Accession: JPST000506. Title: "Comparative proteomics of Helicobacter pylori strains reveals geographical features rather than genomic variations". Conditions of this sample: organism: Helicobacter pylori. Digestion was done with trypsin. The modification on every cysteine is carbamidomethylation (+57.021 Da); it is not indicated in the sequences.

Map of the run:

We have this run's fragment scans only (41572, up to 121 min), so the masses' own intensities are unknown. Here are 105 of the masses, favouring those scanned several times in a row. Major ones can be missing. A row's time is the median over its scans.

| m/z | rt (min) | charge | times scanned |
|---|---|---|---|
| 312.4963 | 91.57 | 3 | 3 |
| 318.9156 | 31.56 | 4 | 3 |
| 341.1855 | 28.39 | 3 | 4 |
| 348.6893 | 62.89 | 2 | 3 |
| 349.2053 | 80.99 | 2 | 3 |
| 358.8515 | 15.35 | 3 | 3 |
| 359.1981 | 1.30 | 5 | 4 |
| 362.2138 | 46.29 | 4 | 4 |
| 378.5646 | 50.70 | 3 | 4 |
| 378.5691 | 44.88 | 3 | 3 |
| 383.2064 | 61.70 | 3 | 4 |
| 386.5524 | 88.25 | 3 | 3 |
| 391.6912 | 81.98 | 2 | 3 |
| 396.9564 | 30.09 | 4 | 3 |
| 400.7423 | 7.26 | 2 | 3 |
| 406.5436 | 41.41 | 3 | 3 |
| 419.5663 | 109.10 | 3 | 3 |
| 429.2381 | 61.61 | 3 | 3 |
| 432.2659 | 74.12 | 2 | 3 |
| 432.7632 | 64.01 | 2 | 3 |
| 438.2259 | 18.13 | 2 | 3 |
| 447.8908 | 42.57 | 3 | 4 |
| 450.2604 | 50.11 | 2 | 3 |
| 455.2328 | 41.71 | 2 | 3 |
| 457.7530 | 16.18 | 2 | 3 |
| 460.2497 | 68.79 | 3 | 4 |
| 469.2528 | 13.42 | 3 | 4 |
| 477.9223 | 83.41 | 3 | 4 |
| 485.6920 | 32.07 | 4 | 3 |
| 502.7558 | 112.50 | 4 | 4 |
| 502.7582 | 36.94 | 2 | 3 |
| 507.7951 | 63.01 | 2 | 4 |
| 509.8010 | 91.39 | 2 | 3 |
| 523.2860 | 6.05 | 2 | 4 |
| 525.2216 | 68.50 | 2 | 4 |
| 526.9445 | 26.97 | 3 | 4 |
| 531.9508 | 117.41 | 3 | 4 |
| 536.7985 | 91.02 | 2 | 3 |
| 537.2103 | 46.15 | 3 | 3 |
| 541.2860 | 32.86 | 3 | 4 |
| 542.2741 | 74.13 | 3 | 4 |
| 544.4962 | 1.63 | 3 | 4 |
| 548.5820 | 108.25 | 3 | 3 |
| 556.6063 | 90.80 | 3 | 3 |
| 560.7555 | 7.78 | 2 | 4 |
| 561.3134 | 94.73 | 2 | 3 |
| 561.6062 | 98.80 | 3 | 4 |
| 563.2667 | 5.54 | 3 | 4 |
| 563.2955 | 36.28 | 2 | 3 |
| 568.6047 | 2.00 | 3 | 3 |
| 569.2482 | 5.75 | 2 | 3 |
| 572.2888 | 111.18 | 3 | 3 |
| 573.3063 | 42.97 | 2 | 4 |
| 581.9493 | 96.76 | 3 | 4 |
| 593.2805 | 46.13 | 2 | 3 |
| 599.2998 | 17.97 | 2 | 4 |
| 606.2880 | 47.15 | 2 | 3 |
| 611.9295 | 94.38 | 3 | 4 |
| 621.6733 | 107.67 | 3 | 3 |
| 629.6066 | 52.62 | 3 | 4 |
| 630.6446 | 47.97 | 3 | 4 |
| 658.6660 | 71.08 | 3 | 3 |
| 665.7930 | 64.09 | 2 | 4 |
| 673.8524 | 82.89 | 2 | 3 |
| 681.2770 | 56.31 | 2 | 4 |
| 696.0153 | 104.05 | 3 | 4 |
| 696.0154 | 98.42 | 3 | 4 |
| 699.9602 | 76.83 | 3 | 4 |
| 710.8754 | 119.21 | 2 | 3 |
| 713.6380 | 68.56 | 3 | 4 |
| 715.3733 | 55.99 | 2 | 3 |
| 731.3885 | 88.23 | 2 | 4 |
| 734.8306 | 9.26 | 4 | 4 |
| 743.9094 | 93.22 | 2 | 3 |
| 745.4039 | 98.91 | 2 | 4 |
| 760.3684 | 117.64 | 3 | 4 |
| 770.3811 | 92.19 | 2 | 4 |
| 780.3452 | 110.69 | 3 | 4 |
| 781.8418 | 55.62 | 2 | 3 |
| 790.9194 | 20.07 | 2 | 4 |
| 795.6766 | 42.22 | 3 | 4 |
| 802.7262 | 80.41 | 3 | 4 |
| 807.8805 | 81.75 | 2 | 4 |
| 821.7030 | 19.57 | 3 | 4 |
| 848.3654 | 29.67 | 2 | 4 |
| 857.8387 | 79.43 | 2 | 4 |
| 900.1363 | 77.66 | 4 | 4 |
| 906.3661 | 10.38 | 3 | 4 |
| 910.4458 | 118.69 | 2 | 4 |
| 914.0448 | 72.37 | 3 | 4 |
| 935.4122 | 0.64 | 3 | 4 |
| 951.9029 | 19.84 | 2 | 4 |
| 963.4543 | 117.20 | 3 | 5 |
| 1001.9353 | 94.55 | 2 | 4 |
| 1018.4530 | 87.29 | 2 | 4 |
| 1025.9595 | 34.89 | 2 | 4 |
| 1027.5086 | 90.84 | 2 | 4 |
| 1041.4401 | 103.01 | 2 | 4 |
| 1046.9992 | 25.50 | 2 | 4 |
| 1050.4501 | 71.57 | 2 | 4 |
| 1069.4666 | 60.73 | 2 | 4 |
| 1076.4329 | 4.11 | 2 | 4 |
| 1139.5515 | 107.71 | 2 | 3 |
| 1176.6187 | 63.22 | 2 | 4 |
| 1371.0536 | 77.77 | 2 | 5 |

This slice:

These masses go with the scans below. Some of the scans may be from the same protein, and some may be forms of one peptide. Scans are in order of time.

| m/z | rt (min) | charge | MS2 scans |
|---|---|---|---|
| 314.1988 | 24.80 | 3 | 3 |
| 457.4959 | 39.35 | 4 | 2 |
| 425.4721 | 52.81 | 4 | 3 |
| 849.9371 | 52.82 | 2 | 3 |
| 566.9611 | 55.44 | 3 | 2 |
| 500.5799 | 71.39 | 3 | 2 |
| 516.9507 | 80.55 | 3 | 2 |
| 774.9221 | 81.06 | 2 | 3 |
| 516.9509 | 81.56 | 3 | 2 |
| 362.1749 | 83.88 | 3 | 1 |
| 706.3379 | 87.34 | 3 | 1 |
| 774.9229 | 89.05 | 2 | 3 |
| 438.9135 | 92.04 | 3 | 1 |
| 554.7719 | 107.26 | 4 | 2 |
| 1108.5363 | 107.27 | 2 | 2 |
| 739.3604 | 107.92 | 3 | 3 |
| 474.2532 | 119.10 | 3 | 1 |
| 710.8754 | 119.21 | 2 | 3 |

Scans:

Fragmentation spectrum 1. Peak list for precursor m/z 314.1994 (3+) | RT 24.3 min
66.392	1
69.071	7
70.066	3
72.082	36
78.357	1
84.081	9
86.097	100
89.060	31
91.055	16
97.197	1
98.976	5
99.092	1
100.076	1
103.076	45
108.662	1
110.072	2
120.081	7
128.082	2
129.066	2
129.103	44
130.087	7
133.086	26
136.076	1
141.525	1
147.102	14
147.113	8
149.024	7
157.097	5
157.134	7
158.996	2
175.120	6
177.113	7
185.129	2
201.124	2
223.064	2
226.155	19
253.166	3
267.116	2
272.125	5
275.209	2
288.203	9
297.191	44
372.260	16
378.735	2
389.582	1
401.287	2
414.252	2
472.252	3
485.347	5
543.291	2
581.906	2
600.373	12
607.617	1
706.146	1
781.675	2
Possible sequences:
* IAGVDLPKK (prob. 99%)
Source protein: Small ribosomal subunit protein uS13 (rpsM, P56020)
Annotation: 147.11 [y1], 275.21 [y2], 372.26 [y3], 485.35 [y4], 600.37 [y5], 378.74 [y7++], 414.25 [y8++], 185.13 [b2], 129.10 [y1-H2O], 130.09 [y1-NH3], 157.13 [a2], 272.13 [internal GVD], 70.07 [immonium P], 72.08 [immonium V], 84.08 [immonium K-NH3], 86.10 [immonium L/I]

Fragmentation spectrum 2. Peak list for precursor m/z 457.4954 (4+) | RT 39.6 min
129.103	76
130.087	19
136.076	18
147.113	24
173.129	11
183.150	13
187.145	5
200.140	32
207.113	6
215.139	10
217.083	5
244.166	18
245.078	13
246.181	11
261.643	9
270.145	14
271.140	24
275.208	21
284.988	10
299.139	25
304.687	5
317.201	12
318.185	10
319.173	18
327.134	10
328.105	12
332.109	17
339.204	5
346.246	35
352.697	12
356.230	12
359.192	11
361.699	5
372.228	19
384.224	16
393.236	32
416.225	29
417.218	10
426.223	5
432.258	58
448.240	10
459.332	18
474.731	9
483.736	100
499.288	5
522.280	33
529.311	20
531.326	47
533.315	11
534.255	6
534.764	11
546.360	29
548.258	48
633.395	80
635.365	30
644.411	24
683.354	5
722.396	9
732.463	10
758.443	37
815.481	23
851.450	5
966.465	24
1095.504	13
Possible sequences:
* RVHELSEDEVSSIAKK (prob. 99%)
Source protein: Small ribosomal subunit protein uS13 (rpsM, P56020)
Annotation: 147.11 [y1], 275.21 [y2], 346.25 [y3], 459.33 [y4], 546.36 [y5], 633.40 [y6], 317.20 [y6++], 732.46 [y7], 393.24 [b3], 522.28 [b4], 261.64 [b4++], 635.37 [b5], 318.19 [b5++], 722.40 [b6], 361.70 [b6++], 426.22 [b7++], 966.47 [b8], 483.74 [b8++], 1095.50 [b9], 548.26 [b9++], 129.10 [y1-H2O], 130.09 [y1-NH3], 352.70 [b6-H2O++], 417.22 [b7-H2O++], 474.73 [b8-H2O++], 200.14 [internal AK], 217.08 [internal SE], 245.08 [internal ED], 332.11 [internal SED], 359.19 [internal SSIA]

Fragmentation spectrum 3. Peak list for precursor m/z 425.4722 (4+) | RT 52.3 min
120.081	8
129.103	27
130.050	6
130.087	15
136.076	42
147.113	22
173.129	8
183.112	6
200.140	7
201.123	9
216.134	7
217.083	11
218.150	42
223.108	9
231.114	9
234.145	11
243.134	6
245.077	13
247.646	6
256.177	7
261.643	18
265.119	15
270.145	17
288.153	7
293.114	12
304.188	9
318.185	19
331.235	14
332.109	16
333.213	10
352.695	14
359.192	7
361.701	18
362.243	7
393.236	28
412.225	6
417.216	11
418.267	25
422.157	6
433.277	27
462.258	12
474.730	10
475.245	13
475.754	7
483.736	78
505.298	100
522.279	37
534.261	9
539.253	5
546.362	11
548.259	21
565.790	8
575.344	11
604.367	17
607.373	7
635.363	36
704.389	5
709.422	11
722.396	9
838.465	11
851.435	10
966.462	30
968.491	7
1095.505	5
Relative to scan 2, this peptide measures about 128.09 Da lighter. The peaks in common include that scan's b5++, b6, b6++, b8, b8++, b9, b9++ and y1. Shifted by that mass: scan 2's y3 to 218.15 (y2 here), y4 to 331.24 (y3 here), y5 to 418.27 (y4 here), y6 to 505.30 (y5 here), y7 to 604.37 (y6 here).
Possible sequences:
* RVHELSEDEVSSIAK (prob. 99%)
Source protein: Small ribosomal subunit protein uS13 (rpsM, P56020)
Annotation: 147.11 [y1], 218.15 [y2], 331.24 [y3], 418.27 [y4], 505.30 [y5], 604.37 [y6], 256.18 [b2], 393.24 [b3], 522.28 [b4], 261.64 [b4++], 635.36 [b5], 318.19 [b5++], 722.40 [b6], 361.70 [b6++], 851.44 [b7], 966.46 [b8], 483.74 [b8++], 1095.51 [b9], 548.26 [b9++], 129.10 [y1-H2O], 130.09 [y1-NH3], 200.14 [y2-H2O], 201.12 [y2-NH3], 120.08 [b2-NH3++], 704.39 [b6-H2O], 352.70 [b6-H2O++], 417.22 [b7-H2O++], 474.73 [b8-H2O++], 539.25 [b9-H2O++], 217.08 [internal SE], 243.13 [internal EL], 245.08 [internal ED], 270.15 [internal SSI-H2O], 288.15 [internal SSI], 332.11 [internal SED], 359.19 [internal SSIA]
Another precursor seems to contribute: GSYEEYLASKK (3+, m/z 425.55): 362.24 [y3], 433.28 [y4], 546.36 [y5], 709.42 [y6], 838.47 [y7]

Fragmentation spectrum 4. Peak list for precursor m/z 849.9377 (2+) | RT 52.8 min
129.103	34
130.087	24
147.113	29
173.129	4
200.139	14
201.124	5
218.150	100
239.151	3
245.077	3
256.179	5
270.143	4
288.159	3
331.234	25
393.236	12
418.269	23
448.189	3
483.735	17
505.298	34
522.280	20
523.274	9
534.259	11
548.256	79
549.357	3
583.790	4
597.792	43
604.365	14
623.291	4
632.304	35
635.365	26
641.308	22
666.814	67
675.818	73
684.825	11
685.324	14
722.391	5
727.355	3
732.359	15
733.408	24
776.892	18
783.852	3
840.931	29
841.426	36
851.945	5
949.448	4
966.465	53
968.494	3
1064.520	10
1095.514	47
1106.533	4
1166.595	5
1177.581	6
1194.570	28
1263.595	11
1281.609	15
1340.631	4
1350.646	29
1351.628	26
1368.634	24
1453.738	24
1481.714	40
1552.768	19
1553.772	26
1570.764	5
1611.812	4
Same neutral mass as scan 3, at another charge. The peaks in common include that scan's b9, b9++, y1, y2, y3, y4, y5 and y6.
Possible sequences:
* RVHELSEDEVSSIAK (prob. 99%)
Source protein: Small ribosomal subunit protein uS13 (rpsM, P56020)
Annotation: 147.11 [y1], 218.15 [y2], 331.23 [y3], 418.27 [y4], 505.30 [y5], 604.37 [y6], 733.41 [y7], 1064.52 [y10], 1177.58 [y11], 256.18 [b2], 393.24 [b3], 522.28 [b4], 635.37 [b5], 722.39 [b6], 966.47 [b8], 483.74 [b8++], 1095.51 [b9], 548.26 [b9++], 1194.57 [b10], 597.79 [b10++], 1281.61 [b11], 641.31 [b11++], 1368.63 [b12], 684.83 [b12++], 1481.71 [b13], 1552.77 [b14], 776.89 [b14++], 129.10 [y1-H2O], 130.09 [y1-NH3], 200.14 [y2-H2O], 201.12 [y2-NH3], 239.15 [b2-NH3], 949.45 [b8-NH3], 1263.60 [b11-H2O], 632.30 [b11-H2O++], 1350.65 [b12-H2O], 1351.63 [b12-NH3], 675.82 [b12-H2O++], 732.36 [b13-H2O++], 1453.74 [a13], 840.93 [p-H2O++], 841.43 [p-NH3++], 245.08 [internal ED], 685.32 [b12++ isotope], 1553.77 [b14 isotope]

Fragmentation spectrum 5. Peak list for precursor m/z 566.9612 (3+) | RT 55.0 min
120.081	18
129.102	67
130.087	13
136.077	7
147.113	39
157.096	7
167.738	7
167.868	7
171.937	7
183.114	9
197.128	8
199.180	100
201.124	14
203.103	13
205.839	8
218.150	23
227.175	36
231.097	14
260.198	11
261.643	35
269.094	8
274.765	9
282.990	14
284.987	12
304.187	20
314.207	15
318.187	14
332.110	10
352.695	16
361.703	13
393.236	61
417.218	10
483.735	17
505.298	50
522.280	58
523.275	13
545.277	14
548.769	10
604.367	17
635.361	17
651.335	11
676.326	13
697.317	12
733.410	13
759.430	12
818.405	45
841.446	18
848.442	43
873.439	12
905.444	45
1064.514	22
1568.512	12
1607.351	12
Same neutral mass as scan 4, in a different charge state, but 2 min later. Shared peaks include that scan's b5, b8++, y1, y2, y5, y6, y7 and y10.
Possible sequences:
* RVHELSEDEVSSIAK (prob. 99%)
Source protein: Small ribosomal subunit protein uS13 (rpsM, P56020)
Annotation: 147.11 [y1], 218.15 [y2], 505.30 [y5], 604.37 [y6], 733.41 [y7], 848.44 [y8], 1064.51 [y10], 393.24 [b3], 522.28 [b4], 261.64 [b4++], 635.36 [b5], 318.19 [b5++], 361.70 [b6++], 483.74 [b8++], 129.10 [y1-H2O], 130.09 [y1-NH3], 201.12 [y2-NH3], 314.21 [y3-NH3], 352.70 [b6-H2O++], 417.22 [b7-H2O++], 332.11 [internal SED]

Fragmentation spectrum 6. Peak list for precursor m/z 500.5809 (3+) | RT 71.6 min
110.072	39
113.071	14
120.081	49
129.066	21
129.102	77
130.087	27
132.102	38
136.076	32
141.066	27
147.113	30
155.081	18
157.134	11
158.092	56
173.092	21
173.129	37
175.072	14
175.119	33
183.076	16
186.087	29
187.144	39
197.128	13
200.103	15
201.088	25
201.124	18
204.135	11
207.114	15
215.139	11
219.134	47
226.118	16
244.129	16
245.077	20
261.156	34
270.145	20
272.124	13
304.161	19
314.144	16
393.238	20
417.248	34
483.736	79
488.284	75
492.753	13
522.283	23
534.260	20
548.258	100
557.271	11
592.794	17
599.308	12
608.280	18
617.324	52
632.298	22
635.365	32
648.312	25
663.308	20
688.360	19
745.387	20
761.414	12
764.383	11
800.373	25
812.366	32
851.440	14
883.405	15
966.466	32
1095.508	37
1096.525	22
Compared with scan 3, the neutral mass is about 199.14 Da lighter. The peaks in common include scan 3's b3, b4, b5, b7, b8, b8++, b9 and b9++. Moved by the same mass: that scan's y4 to 219.13 (y2 here).
Possible sequences:
* RVHELSEDEVSSI (prob. 99%)
Source protein: Small ribosomal subunit protein uS13 (rpsM, P56020)
Annotation: 132.10 [y1], 219.13 [y2], 393.24 [b3], 522.28 [b4], 635.37 [b5], 851.44 [b7], 966.47 [b8], 483.74 [b8++], 1095.51 [b9], 548.26 [b9++], 201.12 [y2-H2O], 120.08 [b2-NH3++], 632.30 [b11-H2O++], 110.07 [immonium H]

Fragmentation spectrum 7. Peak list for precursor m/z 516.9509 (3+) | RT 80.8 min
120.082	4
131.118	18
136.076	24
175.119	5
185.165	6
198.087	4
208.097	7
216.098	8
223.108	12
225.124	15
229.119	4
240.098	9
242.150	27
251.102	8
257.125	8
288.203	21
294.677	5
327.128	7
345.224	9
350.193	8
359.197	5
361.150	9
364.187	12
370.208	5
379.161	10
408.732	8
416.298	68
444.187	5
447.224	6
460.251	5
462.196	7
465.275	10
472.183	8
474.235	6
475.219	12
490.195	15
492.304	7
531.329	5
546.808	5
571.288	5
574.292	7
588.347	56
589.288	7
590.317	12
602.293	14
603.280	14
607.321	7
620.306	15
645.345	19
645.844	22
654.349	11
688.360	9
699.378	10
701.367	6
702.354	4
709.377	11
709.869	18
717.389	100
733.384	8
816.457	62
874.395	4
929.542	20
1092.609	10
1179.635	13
Possible sequences:
* IQQSYLVEGDLRK (prob. 99%)
Source protein: Small ribosomal subunit protein uS13 (rpsM, P56020)
Annotation: 416.30 [y3], 531.33 [y4], 588.35 [y5], 294.68 [y5++], 717.39 [y6], 359.20 [y6++], 816.46 [y7], 408.73 [y7++], 929.54 [y8], 465.28 [y8++], 1092.61 [y9], 546.81 [y9++], 1179.64 [y10], 590.32 [y10++], 654.35 [y11++], 242.15 [b2], 370.21 [b3], 620.31 [b5], 733.38 [b6], 699.38 [y6-H2O], 350.19 [y6-H2O++], 645.35 [y11-H2O++], 645.84 [y11-NH3++], 709.38 [y12-H2O++], 709.87 [y12-NH3++], 225.12 [b2-NH3], 602.29 [b5-H2O], 603.28 [b5-NH3], 198.09 [internal QS-H2O], 216.10 [internal QS], 223.11 [internal SY-CO], 229.12 [internal VE], 251.10 [internal SY], 257.13 [internal QQ], 361.15 [internal QSY-H2O], 364.19 [internal SYL], 379.16 [internal QSY], 136.08 [immonium Y]

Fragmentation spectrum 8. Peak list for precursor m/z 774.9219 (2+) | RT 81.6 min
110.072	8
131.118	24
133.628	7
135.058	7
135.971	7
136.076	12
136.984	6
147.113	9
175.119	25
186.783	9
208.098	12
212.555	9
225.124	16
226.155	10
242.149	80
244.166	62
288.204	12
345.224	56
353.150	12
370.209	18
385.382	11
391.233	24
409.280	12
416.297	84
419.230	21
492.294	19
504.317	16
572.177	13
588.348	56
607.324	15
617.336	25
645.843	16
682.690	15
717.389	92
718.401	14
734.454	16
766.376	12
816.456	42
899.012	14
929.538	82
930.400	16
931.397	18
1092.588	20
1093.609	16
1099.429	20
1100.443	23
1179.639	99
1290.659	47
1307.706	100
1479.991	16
The same neutral mass as scan 7, in a different charge state. Shared peaks include that scan's b2, b3, y3, y5, y6, y7, y8 and y10.
Possible sequences:
* IQQSYLVEGDLRK (prob. 99%)
Source protein: Small ribosomal subunit protein uS13 (rpsM, P56020)
Annotation: 147.11 [y1], 416.30 [y3], 588.35 [y5], 717.39 [y6], 816.46 [y7], 929.54 [y8], 1179.64 [y10], 1307.71 [y11], 242.15 [b2], 370.21 [b3], 1290.66 [y11-NH3], 645.84 [y11-NH3++], 225.12 [b2-NH3], 136.08 [immonium Y]

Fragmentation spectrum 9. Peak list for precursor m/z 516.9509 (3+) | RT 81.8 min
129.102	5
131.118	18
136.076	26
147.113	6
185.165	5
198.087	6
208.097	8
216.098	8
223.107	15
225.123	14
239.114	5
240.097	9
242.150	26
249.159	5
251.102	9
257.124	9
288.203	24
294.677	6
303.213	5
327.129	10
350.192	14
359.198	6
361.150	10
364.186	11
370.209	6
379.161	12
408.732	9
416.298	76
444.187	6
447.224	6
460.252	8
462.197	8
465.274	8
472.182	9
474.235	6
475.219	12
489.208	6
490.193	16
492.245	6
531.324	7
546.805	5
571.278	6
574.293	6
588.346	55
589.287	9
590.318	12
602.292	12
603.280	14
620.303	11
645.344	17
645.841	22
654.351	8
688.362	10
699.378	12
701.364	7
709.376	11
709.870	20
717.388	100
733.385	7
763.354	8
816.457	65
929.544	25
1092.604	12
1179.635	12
Same precursor as scan 7. Shared peaks include that scan's y7++, y8, y8++, y9, y9++, y10, y10++ and y11++.
Possible sequences:
* IQQSYLVEGDLRK (prob. 99%)
Source protein: Small ribosomal subunit protein uS13 (rpsM, P56020)
Annotation: 147.11 [y1], 303.21 [y2], 416.30 [y3], 531.32 [y4], 588.35 [y5], 294.68 [y5++], 717.39 [y6], 359.20 [y6++], 816.46 [y7], 408.73 [y7++], 929.54 [y8], 465.27 [y8++], 1092.60 [y9], 546.81 [y9++], 1179.64 [y10], 590.32 [y10++], 654.35 [y11++], 242.15 [b2], 370.21 [b3], 620.30 [b5], 733.39 [b6], 129.10 [y1-H2O], 699.38 [y6-H2O], 350.19 [y6-H2O++], 645.34 [y11-H2O++], 645.84 [y11-NH3++], 709.38 [y12-H2O++], 709.87 [y12-NH3++], 225.12 [b2-NH3], 602.29 [b5-H2O], 603.28 [b5-NH3], 198.09 [internal QS-H2O], 216.10 [internal QS], 223.11 [internal SY-CO], 251.10 [internal SY], 257.12 [internal QQ], 361.15 [internal QSY-H2O], 364.19 [internal SYL], 379.16 [internal QSY], 492.25 [internal QSYL], 136.08 [immonium Y]

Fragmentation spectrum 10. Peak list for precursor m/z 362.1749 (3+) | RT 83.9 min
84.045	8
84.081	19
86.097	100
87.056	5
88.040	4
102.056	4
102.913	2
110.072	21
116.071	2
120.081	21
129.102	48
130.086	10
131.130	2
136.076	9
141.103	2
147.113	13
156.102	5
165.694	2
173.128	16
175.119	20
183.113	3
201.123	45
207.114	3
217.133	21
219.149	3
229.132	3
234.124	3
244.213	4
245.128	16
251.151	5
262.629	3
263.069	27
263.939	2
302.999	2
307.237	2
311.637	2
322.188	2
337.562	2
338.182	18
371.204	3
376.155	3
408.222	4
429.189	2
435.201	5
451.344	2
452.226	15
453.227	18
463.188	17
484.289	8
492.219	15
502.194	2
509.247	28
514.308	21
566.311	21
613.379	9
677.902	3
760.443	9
Possible sequences:
* SLM(ox)DLGNYR (prob. 99%)
Source protein: Small ribosomal subunit protein uS13 (rpsM, P56020)
Annotation: 175.12 [y1], 338.18 [y2], 452.23 [y3], 509.25 [y4], 201.12 [b2], 463.19 [b4], 435.20 [y3-NH3], 492.22 [y4-NH3], 183.11 [b2-H2O], 173.13 [a2], 263.07 [internal M(ox)D], 376.16 [internal LM(ox)D], 86.10 [immonium L/I], 87.06 [immonium N], 88.04 [immonium D], 136.08 [immonium Y]

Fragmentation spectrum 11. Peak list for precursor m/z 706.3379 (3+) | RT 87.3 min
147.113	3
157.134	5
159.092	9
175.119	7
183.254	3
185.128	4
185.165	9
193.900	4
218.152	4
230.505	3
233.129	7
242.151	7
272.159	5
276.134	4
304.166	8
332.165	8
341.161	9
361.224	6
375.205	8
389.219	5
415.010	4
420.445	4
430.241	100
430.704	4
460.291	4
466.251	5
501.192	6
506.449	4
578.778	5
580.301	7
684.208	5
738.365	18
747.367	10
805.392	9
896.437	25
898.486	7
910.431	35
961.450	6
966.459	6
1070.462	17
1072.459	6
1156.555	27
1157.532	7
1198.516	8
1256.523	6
Possible sequences:
* IAGFVAQGGCPYGTGTGGPGHR (prob. 90%)
Source protein: Peptidyl-prolyl cis-trans isomerase (F7218_03255, A0A221J901)
Annotation: 175.12 [y1], 466.25 [y4], 580.30 [y6], 738.37 [y8], 896.44 [y10], 1156.56 [y12], 578.78 [y12++], 185.13 [b2], 242.15 [b3], 389.22 [b4], 961.45 [b10], 332.17 [y7-H2O++], 157.13 [a2], 361.22 [a4], 276.13 [internal AGF], 304.17 [internal GFV], 375.21 [internal AGFV]

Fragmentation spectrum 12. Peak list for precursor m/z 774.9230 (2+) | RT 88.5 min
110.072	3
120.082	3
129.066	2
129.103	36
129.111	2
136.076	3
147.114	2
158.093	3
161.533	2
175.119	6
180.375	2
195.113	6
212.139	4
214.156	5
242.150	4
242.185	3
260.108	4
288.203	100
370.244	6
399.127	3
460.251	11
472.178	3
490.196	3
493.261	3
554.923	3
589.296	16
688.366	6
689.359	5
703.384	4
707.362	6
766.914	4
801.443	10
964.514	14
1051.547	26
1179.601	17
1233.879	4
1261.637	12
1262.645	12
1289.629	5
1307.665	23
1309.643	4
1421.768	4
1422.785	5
Possible sequences:
* KIQQSYLVEGDLR (prob. 99%)
Source protein: Small ribosomal subunit protein uS13 (rpsM, P56020)
Annotation: 175.12 [y1], 288.20 [y2], 460.25 [y4], 589.30 [y5], 688.37 [y6], 801.44 [y7], 964.51 [y8], 1051.55 [y9], 1179.60 [y10], 1307.67 [y11], 242.19 [b2], 370.24 [b3], 1261.64 [b11], 158.09 [y1-NH3], 1289.63 [y11-H2O], 214.16 [internal IQ-CO], 242.15 [internal IQ], 136.08 [immonium Y], 1262.65 [b11 isotope]

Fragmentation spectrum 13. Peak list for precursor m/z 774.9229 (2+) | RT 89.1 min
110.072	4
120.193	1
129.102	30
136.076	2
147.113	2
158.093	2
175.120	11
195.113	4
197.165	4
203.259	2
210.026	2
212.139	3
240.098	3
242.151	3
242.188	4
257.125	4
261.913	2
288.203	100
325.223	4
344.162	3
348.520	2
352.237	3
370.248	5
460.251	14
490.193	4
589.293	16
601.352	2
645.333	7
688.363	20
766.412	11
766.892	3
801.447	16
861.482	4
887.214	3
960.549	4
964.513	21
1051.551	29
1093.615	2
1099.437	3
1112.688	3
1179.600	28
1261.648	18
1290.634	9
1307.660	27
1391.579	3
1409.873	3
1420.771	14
The same precursor as scan 12. Recurring here: scan 12's y4, y5, y6, y7, y8, y9, y10 and y11.
Possible sequences:
* KIQQSYLVEGDLR (prob. 99%)
Source protein: Small ribosomal subunit protein uS13 (rpsM, P56020)
Annotation: 175.12 [y1], 288.20 [y2], 460.25 [y4], 589.29 [y5], 688.36 [y6], 801.45 [y7], 964.51 [y8], 1051.55 [y9], 1179.60 [y10], 1307.66 [y11], 1420.77 [y12], 242.19 [b2], 370.25 [b3], 861.48 [b7], 960.55 [b8], 1261.65 [b11], 158.09 [y1-NH3], 1290.63 [y11-NH3], 645.33 [y11-H2O++], 352.24 [b3-H2O], 766.41 [p-NH3++], 242.15 [internal IQ], 257.13 [internal QQ], 136.08 [immonium Y]

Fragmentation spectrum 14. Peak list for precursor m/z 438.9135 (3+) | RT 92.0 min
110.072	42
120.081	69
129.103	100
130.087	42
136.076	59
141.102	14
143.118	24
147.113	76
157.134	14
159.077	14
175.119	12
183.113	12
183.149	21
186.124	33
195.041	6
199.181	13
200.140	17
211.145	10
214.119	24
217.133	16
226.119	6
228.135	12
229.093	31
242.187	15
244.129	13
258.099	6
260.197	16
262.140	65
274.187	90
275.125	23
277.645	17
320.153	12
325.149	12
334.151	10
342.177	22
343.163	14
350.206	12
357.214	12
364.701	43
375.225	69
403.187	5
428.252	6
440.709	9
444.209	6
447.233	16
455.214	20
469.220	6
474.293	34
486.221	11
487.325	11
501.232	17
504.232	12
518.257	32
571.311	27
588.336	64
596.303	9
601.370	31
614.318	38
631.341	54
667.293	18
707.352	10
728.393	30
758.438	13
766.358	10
Possible sequences:
* IKN(deam)AEGLNVLDK (prob. 98%)
Source protein: Peptidyl-prolyl cis-trans isomerase (F7218_03255, A0A221J901)
Annotation: 147.11 [y1], 262.14 [y2], 375.23 [y3], 474.29 [y4], 588.34 [y5], 758.44 [y7], 242.19 [b2], 357.21 [b3], 428.25 [b4], 614.32 [b6], 129.10 [y1-H2O], 130.09 [y1-NH3], 244.13 [y2-H2O], 571.31 [y5-NH3], 596.30 [b6-H2O], 444.21 [internal KN(deam)AE]

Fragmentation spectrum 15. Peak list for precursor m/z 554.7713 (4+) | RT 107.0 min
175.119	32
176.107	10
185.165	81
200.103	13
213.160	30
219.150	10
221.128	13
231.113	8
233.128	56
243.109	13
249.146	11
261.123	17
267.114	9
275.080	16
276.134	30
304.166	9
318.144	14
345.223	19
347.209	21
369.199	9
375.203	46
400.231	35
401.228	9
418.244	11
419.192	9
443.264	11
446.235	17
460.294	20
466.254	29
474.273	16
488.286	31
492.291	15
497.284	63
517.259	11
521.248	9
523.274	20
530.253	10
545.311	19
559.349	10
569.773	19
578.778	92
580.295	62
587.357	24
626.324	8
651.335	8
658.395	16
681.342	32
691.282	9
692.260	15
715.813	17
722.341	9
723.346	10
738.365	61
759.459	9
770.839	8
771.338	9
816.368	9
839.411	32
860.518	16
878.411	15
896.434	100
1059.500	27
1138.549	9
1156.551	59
Relative to scan 11, this peptide measures about 99.06 Da heavier. Shared peaks include scan 11's y1, y4, y6, y8, y10, y12 and y12++. Moved by the same mass: that scan's b4 to 488.29 (b5 here).
Possible sequences:
* VIAGFVAQGGCPYGTGTGGPGHR (prob. 99%)
Source protein: Peptidyl-prolyl cis-trans isomerase (F7218_03255, A0A221J901)
Annotation: 175.12 [y1], 369.20 [y3], 466.25 [y4], 523.27 [y5], 580.30 [y6], 681.34 [y7], 738.37 [y8], 839.41 [y9], 896.43 [y10], 1059.50 [y11], 530.25 [y11++], 1156.55 [y12], 578.78 [y12++], 715.81 [y15++], 213.16 [b2], 488.29 [b5], 587.36 [b6], 658.40 [b7], 521.25 [y11-H2O++], 1138.55 [y12-H2O], 569.77 [y12-H2O++], 770.84 [y16-H2O++], 771.34 [y16-NH3++], 185.17 [a2], 460.29 [a5], 200.10 [internal AQ], 233.13 [internal PY-CO], 243.11 [internal QGG], 261.12 [internal PY], 275.08 [internal GGC], 276.13 [internal AGF], 304.17 [internal GFV], 318.14 [internal PYG], 375.20 [internal AGFV], 419.19 [internal PYGT]

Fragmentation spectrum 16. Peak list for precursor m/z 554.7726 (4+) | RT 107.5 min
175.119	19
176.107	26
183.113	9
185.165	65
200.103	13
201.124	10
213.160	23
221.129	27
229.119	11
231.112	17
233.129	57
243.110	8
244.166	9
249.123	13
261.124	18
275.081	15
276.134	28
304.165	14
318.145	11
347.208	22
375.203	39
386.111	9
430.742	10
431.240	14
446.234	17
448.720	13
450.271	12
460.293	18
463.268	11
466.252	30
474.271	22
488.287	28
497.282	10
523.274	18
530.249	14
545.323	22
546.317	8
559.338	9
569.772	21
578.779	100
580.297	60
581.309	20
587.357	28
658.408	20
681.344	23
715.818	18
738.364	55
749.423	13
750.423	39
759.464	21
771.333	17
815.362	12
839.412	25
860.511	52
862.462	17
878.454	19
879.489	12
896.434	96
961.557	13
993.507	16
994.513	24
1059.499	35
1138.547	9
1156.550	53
The same precursor as scan 15. Shared peaks include scan 15's y8, y9, y10, y11, y11++, y12, y12++ and y15++.
Possible sequences:
* VIAGFVAQGGCPYGTGTGGPGHR (prob. 99%)
Source protein: Peptidyl-prolyl cis-trans isomerase (F7218_03255, A0A221J901)
Annotation: 175.12 [y1], 466.25 [y4], 523.27 [y5], 580.30 [y6], 681.34 [y7], 738.36 [y8], 839.41 [y9], 896.43 [y10], 448.72 [y10++], 1059.50 [y11], 530.25 [y11++], 1156.55 [y12], 578.78 [y12++], 715.82 [y15++], 815.36 [y17++], 213.16 [b2], 488.29 [b5], 587.36 [b6], 1138.55 [y12-H2O], 569.77 [y12-H2O++], 771.33 [y16-NH3++], 185.17 [a2], 460.29 [a5], 200.10 [internal AQ], 233.13 [internal PY-CO], 243.11 [internal QGG], 261.12 [internal PY], 275.08 [internal GGC], 276.13 [internal AGF], 304.17 [internal GFV], 318.15 [internal PYG], 375.20 [internal AGFV]

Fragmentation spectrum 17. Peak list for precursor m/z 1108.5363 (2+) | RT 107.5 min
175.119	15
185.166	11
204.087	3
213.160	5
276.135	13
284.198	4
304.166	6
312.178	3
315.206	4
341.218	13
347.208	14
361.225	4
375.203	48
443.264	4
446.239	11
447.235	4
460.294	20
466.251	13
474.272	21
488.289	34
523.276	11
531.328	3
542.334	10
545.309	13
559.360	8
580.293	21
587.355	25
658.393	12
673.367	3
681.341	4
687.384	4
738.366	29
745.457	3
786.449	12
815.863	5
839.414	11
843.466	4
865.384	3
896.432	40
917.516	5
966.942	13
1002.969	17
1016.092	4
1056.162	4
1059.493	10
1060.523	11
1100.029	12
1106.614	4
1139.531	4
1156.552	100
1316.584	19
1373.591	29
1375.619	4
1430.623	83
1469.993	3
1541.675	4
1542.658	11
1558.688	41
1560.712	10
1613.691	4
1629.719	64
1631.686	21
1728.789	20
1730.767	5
Same neutral mass as scan 15, at another charge. The peaks in common include that scan's y5, y6, y7, y8, y9, y10, y11 and y12.
Possible sequences:
* VIAGFVAQGGCPYGTGTGGPGHR (prob. 99%)
Source protein: Peptidyl-prolyl cis-trans isomerase (F7218_03255, A0A221J901)
Annotation: 175.12 [y1], 312.18 [y2], 466.25 [y4], 523.28 [y5], 580.29 [y6], 681.34 [y7], 738.37 [y8], 839.41 [y9], 896.43 [y10], 1059.49 [y11], 1156.55 [y12], 1316.58 [y13], 1373.59 [y14], 1430.62 [y15], 1558.69 [y16], 1629.72 [y17], 1728.79 [y18], 966.94 [y20++], 213.16 [b2], 284.20 [b3], 341.22 [b4], 488.29 [b5], 587.36 [b6], 658.39 [b7], 786.45 [b8], 843.47 [b9], 1060.52 [b11], 1139.53 [y12-NH3], 1541.68 [y16-NH3], 185.17 [a2], 460.29 [a5], 559.36 [a6], 1100.03 [p-NH3++], 276.14 [internal AGF], 304.17 [internal GFV], 375.20 [internal AGFV], 446.24 [internal FVAQ]

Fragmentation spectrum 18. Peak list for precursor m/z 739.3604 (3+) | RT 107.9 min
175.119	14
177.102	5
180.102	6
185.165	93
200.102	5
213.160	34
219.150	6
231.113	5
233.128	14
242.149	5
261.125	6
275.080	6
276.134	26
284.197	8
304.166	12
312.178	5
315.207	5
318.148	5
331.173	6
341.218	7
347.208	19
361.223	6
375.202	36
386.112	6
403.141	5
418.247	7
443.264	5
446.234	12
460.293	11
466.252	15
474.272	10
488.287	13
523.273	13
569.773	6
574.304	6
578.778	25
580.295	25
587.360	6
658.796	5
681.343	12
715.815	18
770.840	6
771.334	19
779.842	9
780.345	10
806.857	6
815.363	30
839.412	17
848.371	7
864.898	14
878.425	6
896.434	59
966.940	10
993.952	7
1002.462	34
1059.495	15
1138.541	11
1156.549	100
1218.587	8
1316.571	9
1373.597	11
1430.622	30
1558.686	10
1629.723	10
Same neutral mass as scan 17, in a different charge state and at about the same time. Shared peaks include that scan's y11, y12, y13, y14, y15, y16, y17 and y20++.
Possible sequences:
* VIAGFVAQGGCPYGTGTGGPGHR (prob. 99%)
Source protein: Peptidyl-prolyl cis-trans isomerase (F7218_03255, A0A221J901)
Annotation: 175.12 [y1], 312.18 [y2], 466.25 [y4], 523.27 [y5], 580.30 [y6], 681.34 [y7], 839.41 [y9], 896.43 [y10], 1059.50 [y11], 1156.55 [y12], 578.78 [y12++], 1316.57 [y13], 658.80 [y13++], 1373.60 [y14], 1430.62 [y15], 715.82 [y15++], 1558.69 [y16], 779.84 [y16++], 1629.72 [y17], 815.36 [y17++], 864.90 [y18++], 966.94 [y20++], 1002.46 [y21++], 213.16 [b2], 284.20 [b3], 341.22 [b4], 488.29 [b5], 587.36 [b6], 878.43 [y10-H2O], 1138.54 [y12-H2O], 569.77 [y12-H2O++], 770.84 [y16-H2O++], 771.33 [y16-NH3++], 806.86 [y17-NH3++], 993.95 [y21-NH3++], 185.17 [a2], 460.29 [a5], 200.10 [internal AQ], 233.13 [internal PY-CO], 242.15 [internal IAG], 261.13 [internal PY], 275.08 [internal GGC], 276.13 [internal AGF], 304.17 [internal GFV], 375.20 [internal AGFV], 403.14 [internal QGGC], 780.35 [y16++ isotope]

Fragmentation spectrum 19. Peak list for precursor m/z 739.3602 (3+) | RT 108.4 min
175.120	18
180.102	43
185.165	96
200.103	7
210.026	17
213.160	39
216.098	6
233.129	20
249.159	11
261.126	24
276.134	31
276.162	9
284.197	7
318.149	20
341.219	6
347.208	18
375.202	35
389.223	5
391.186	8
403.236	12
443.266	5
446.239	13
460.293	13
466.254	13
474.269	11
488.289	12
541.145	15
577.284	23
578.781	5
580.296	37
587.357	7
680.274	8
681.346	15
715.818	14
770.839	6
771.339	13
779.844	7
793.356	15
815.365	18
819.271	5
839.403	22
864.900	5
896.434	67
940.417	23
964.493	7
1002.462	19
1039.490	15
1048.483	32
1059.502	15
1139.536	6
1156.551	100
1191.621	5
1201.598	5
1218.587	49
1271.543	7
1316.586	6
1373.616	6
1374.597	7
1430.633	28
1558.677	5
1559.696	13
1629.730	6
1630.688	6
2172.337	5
The same precursor as scan 18. Recurring here: that scan's y15, y15++, y16, y16++, y17, y17++, y18++ and y21++.
Possible sequences:
* VIAGFVAQGGCPYGTGTGGPGHR (prob. 99%)
Source protein: Peptidyl-prolyl cis-trans isomerase (F7218_03255, A0A221J901)
Annotation: 175.12 [y1], 466.25 [y4], 580.30 [y6], 681.35 [y7], 896.43 [y10], 1059.50 [y11], 1156.55 [y12], 578.78 [y12++], 1316.59 [y13], 1373.62 [y14], 1430.63 [y15], 715.82 [y15++], 1558.68 [y16], 779.84 [y16++], 1629.73 [y17], 815.37 [y17++], 864.90 [y18++], 1002.46 [y21++], 213.16 [b2], 284.20 [b3], 341.22 [b4], 488.29 [b5], 587.36 [b6], 1139.54 [y12-NH3], 770.84 [y16-H2O++], 771.34 [y16-NH3++], 185.17 [a2], 460.29 [a5], 200.10 [internal AQ], 216.10 [internal GTG], 233.13 [internal PY-CO], 261.13 [internal PY], 276.13 [internal AGF], 318.15 [internal PYG], 375.20 [internal AGFV], 446.24 [internal FVAQ]

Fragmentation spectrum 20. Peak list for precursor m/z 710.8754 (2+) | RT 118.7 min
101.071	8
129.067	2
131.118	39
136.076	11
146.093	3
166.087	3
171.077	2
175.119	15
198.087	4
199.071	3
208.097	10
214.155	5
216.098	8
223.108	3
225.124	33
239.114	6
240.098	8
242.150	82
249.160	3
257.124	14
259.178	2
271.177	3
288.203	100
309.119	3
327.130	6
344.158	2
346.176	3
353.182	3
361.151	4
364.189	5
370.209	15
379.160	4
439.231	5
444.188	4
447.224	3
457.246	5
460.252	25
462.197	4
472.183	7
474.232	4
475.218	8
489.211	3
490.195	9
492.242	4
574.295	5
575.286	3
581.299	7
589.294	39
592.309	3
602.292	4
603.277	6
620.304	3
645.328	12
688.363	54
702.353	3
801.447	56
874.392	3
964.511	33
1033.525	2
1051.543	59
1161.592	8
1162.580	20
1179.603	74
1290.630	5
Compared with scan 8, this peptide measures about 128.09 Da lighter. The peaks in common include that scan's b2 and b3. Moved by the same mass: that scan's y3 to 288.20 (y2 here), y5 to 460.25 (y4 here), y6 to 589.29 (y5 here), y7 to 688.36 (y6 here), y8 to 801.45 (y7 here).
Possible sequences:
* IQQSYLVEGDLR (prob. 99%)
Source protein: Small ribosomal subunit protein uS13 (rpsM, P56020)
Annotation: 175.12 [y1], 288.20 [y2], 460.25 [y4], 589.29 [y5], 688.36 [y6], 801.45 [y7], 964.51 [y8], 1051.54 [y9], 1179.60 [y10], 242.15 [b2], 370.21 [b3], 457.25 [b4], 620.30 [b5], 271.18 [y2-NH3], 1033.53 [y9-H2O], 1161.59 [y10-H2O], 1162.58 [y10-NH3], 581.30 [y10-H2O++], 1290.63 [y11-NH3], 645.33 [y11-H2O++], 225.12 [b2-NH3], 353.18 [b3-NH3], 439.23 [b4-H2O], 602.29 [b5-H2O], 603.28 [b5-NH3], 214.16 [a2], 592.31 [a5], 198.09 [internal QS-H2O], 216.10 [internal QS], 257.12 [internal QQ], 344.16 [internal QQS], 346.18 [internal SYL-H2O], 361.15 [internal QSY-H2O], 364.19 [internal SYL], 379.16 [internal QSY], 101.07 [immonium Q], 136.08 [immonium Y]

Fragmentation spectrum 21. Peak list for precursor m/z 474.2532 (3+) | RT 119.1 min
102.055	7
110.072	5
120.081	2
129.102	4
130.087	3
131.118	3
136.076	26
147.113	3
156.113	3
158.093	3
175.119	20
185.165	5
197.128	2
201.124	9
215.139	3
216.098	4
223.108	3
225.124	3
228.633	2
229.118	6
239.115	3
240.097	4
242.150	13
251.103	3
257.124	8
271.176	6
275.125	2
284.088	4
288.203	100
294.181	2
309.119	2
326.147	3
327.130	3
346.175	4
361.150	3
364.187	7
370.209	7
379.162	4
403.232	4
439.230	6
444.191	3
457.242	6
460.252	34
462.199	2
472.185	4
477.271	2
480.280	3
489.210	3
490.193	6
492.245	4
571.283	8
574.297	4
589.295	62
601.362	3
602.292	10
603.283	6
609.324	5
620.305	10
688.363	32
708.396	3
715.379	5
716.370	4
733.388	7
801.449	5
Same neutral mass as scan 20, in a different charge state and at about the same time. The peaks in common include that scan's b4, b5, y1, y2, y4, y5, y6 and y7.
Possible sequences:
* IQQSYLVEGDLR (prob. 99%)
Source protein: Small ribosomal subunit protein uS13 (rpsM, P56020)
Annotation: 175.12 [y1], 288.20 [y2], 403.23 [y3], 460.25 [y4], 589.30 [y5], 688.36 [y6], 801.45 [y7], 242.15 [b2], 370.21 [b3], 457.24 [b4], 620.31 [b5], 733.39 [b6], 158.09 [y1-NH3], 271.18 [y2-NH3], 571.28 [y5-H2O], 225.12 [b2-NH3], 439.23 [b4-H2O], 602.29 [b5-H2O], 603.28 [b5-NH3], 715.38 [b6-H2O], 201.12 [internal VE-CO], 216.10 [internal QS], 223.11 [internal SY-CO], 229.12 [internal VE], 251.10 [internal SY], 257.12 [internal QQ], 346.18 [internal SYL-H2O], 361.15 [internal QSY-H2O], 364.19 [internal SYL], 379.16 [internal QSY], 492.25 [internal QSYL], 102.06 [immonium E], 136.08 [immonium Y]

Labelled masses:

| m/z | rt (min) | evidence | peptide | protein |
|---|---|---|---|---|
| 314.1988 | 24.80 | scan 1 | IAGVDLPKK | rpsM |
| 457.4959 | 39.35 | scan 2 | RVHELSEDEVSSIAKK | rpsM |
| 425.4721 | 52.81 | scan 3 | RVHELSEDEVSSIAK | rpsM |
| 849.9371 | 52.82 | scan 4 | RVHELSEDEVSSIAK | rpsM |
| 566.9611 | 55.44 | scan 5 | RVHELSEDEVSSIAK | rpsM |
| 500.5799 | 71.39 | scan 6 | RVHELSEDEVSSI | rpsM |
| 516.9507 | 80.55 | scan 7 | IQQSYLVEGDLRK | rpsM |
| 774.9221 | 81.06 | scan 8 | IQQSYLVEGDLRK | rpsM |
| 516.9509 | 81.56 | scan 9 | IQQSYLVEGDLRK | rpsM |
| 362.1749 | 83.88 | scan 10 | SLM(ox)DLGNYR | rpsM |
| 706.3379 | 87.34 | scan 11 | IAGFVAQGGCPYGTGTGGPGHR | Peptidyl-prolyl cis-trans isomerase (A0A221J901) |
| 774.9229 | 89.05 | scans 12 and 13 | KIQQSYLVEGDLR | rpsM |
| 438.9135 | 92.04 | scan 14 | IKN(deam)AEGLNVLDK | Peptidyl-prolyl cis-trans isomerase (A0A221J901) |
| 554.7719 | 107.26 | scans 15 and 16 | VIAGFVAQGGCPYGTGTGGPGHR | Peptidyl-prolyl cis-trans isomerase (A0A221J901) |
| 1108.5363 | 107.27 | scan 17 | VIAGFVAQGGCPYGTGTGGPGHR | Peptidyl-prolyl cis-trans isomerase (A0A221J901) |
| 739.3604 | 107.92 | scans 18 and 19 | VIAGFVAQGGCPYGTGTGGPGHR | Peptidyl-prolyl cis-trans isomerase (A0A221J901) |
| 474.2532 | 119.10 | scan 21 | IQQSYLVEGDLR | rpsM |
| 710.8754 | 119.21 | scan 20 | IQQSYLVEGDLR | rpsM |

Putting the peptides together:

- Scans 1, 2, 3, 4, 5, 6, 7, 8, 9, 10, 12, 13, 20 and 21: 8 peptides of Small ribosomal subunit protein uS13 (rpsM, P56020). These scans cover residues 4-12, 44-72 and 80-88 of its 120 residues.
- Scans 11, 14, 15, 16, 17, 18 and 19: 3 peptides of Peptidyl-prolyl cis-trans isomerase (F7218_03255, A0A221J901). These scans cover residues 63-85 and 136-147 of its 163 residues.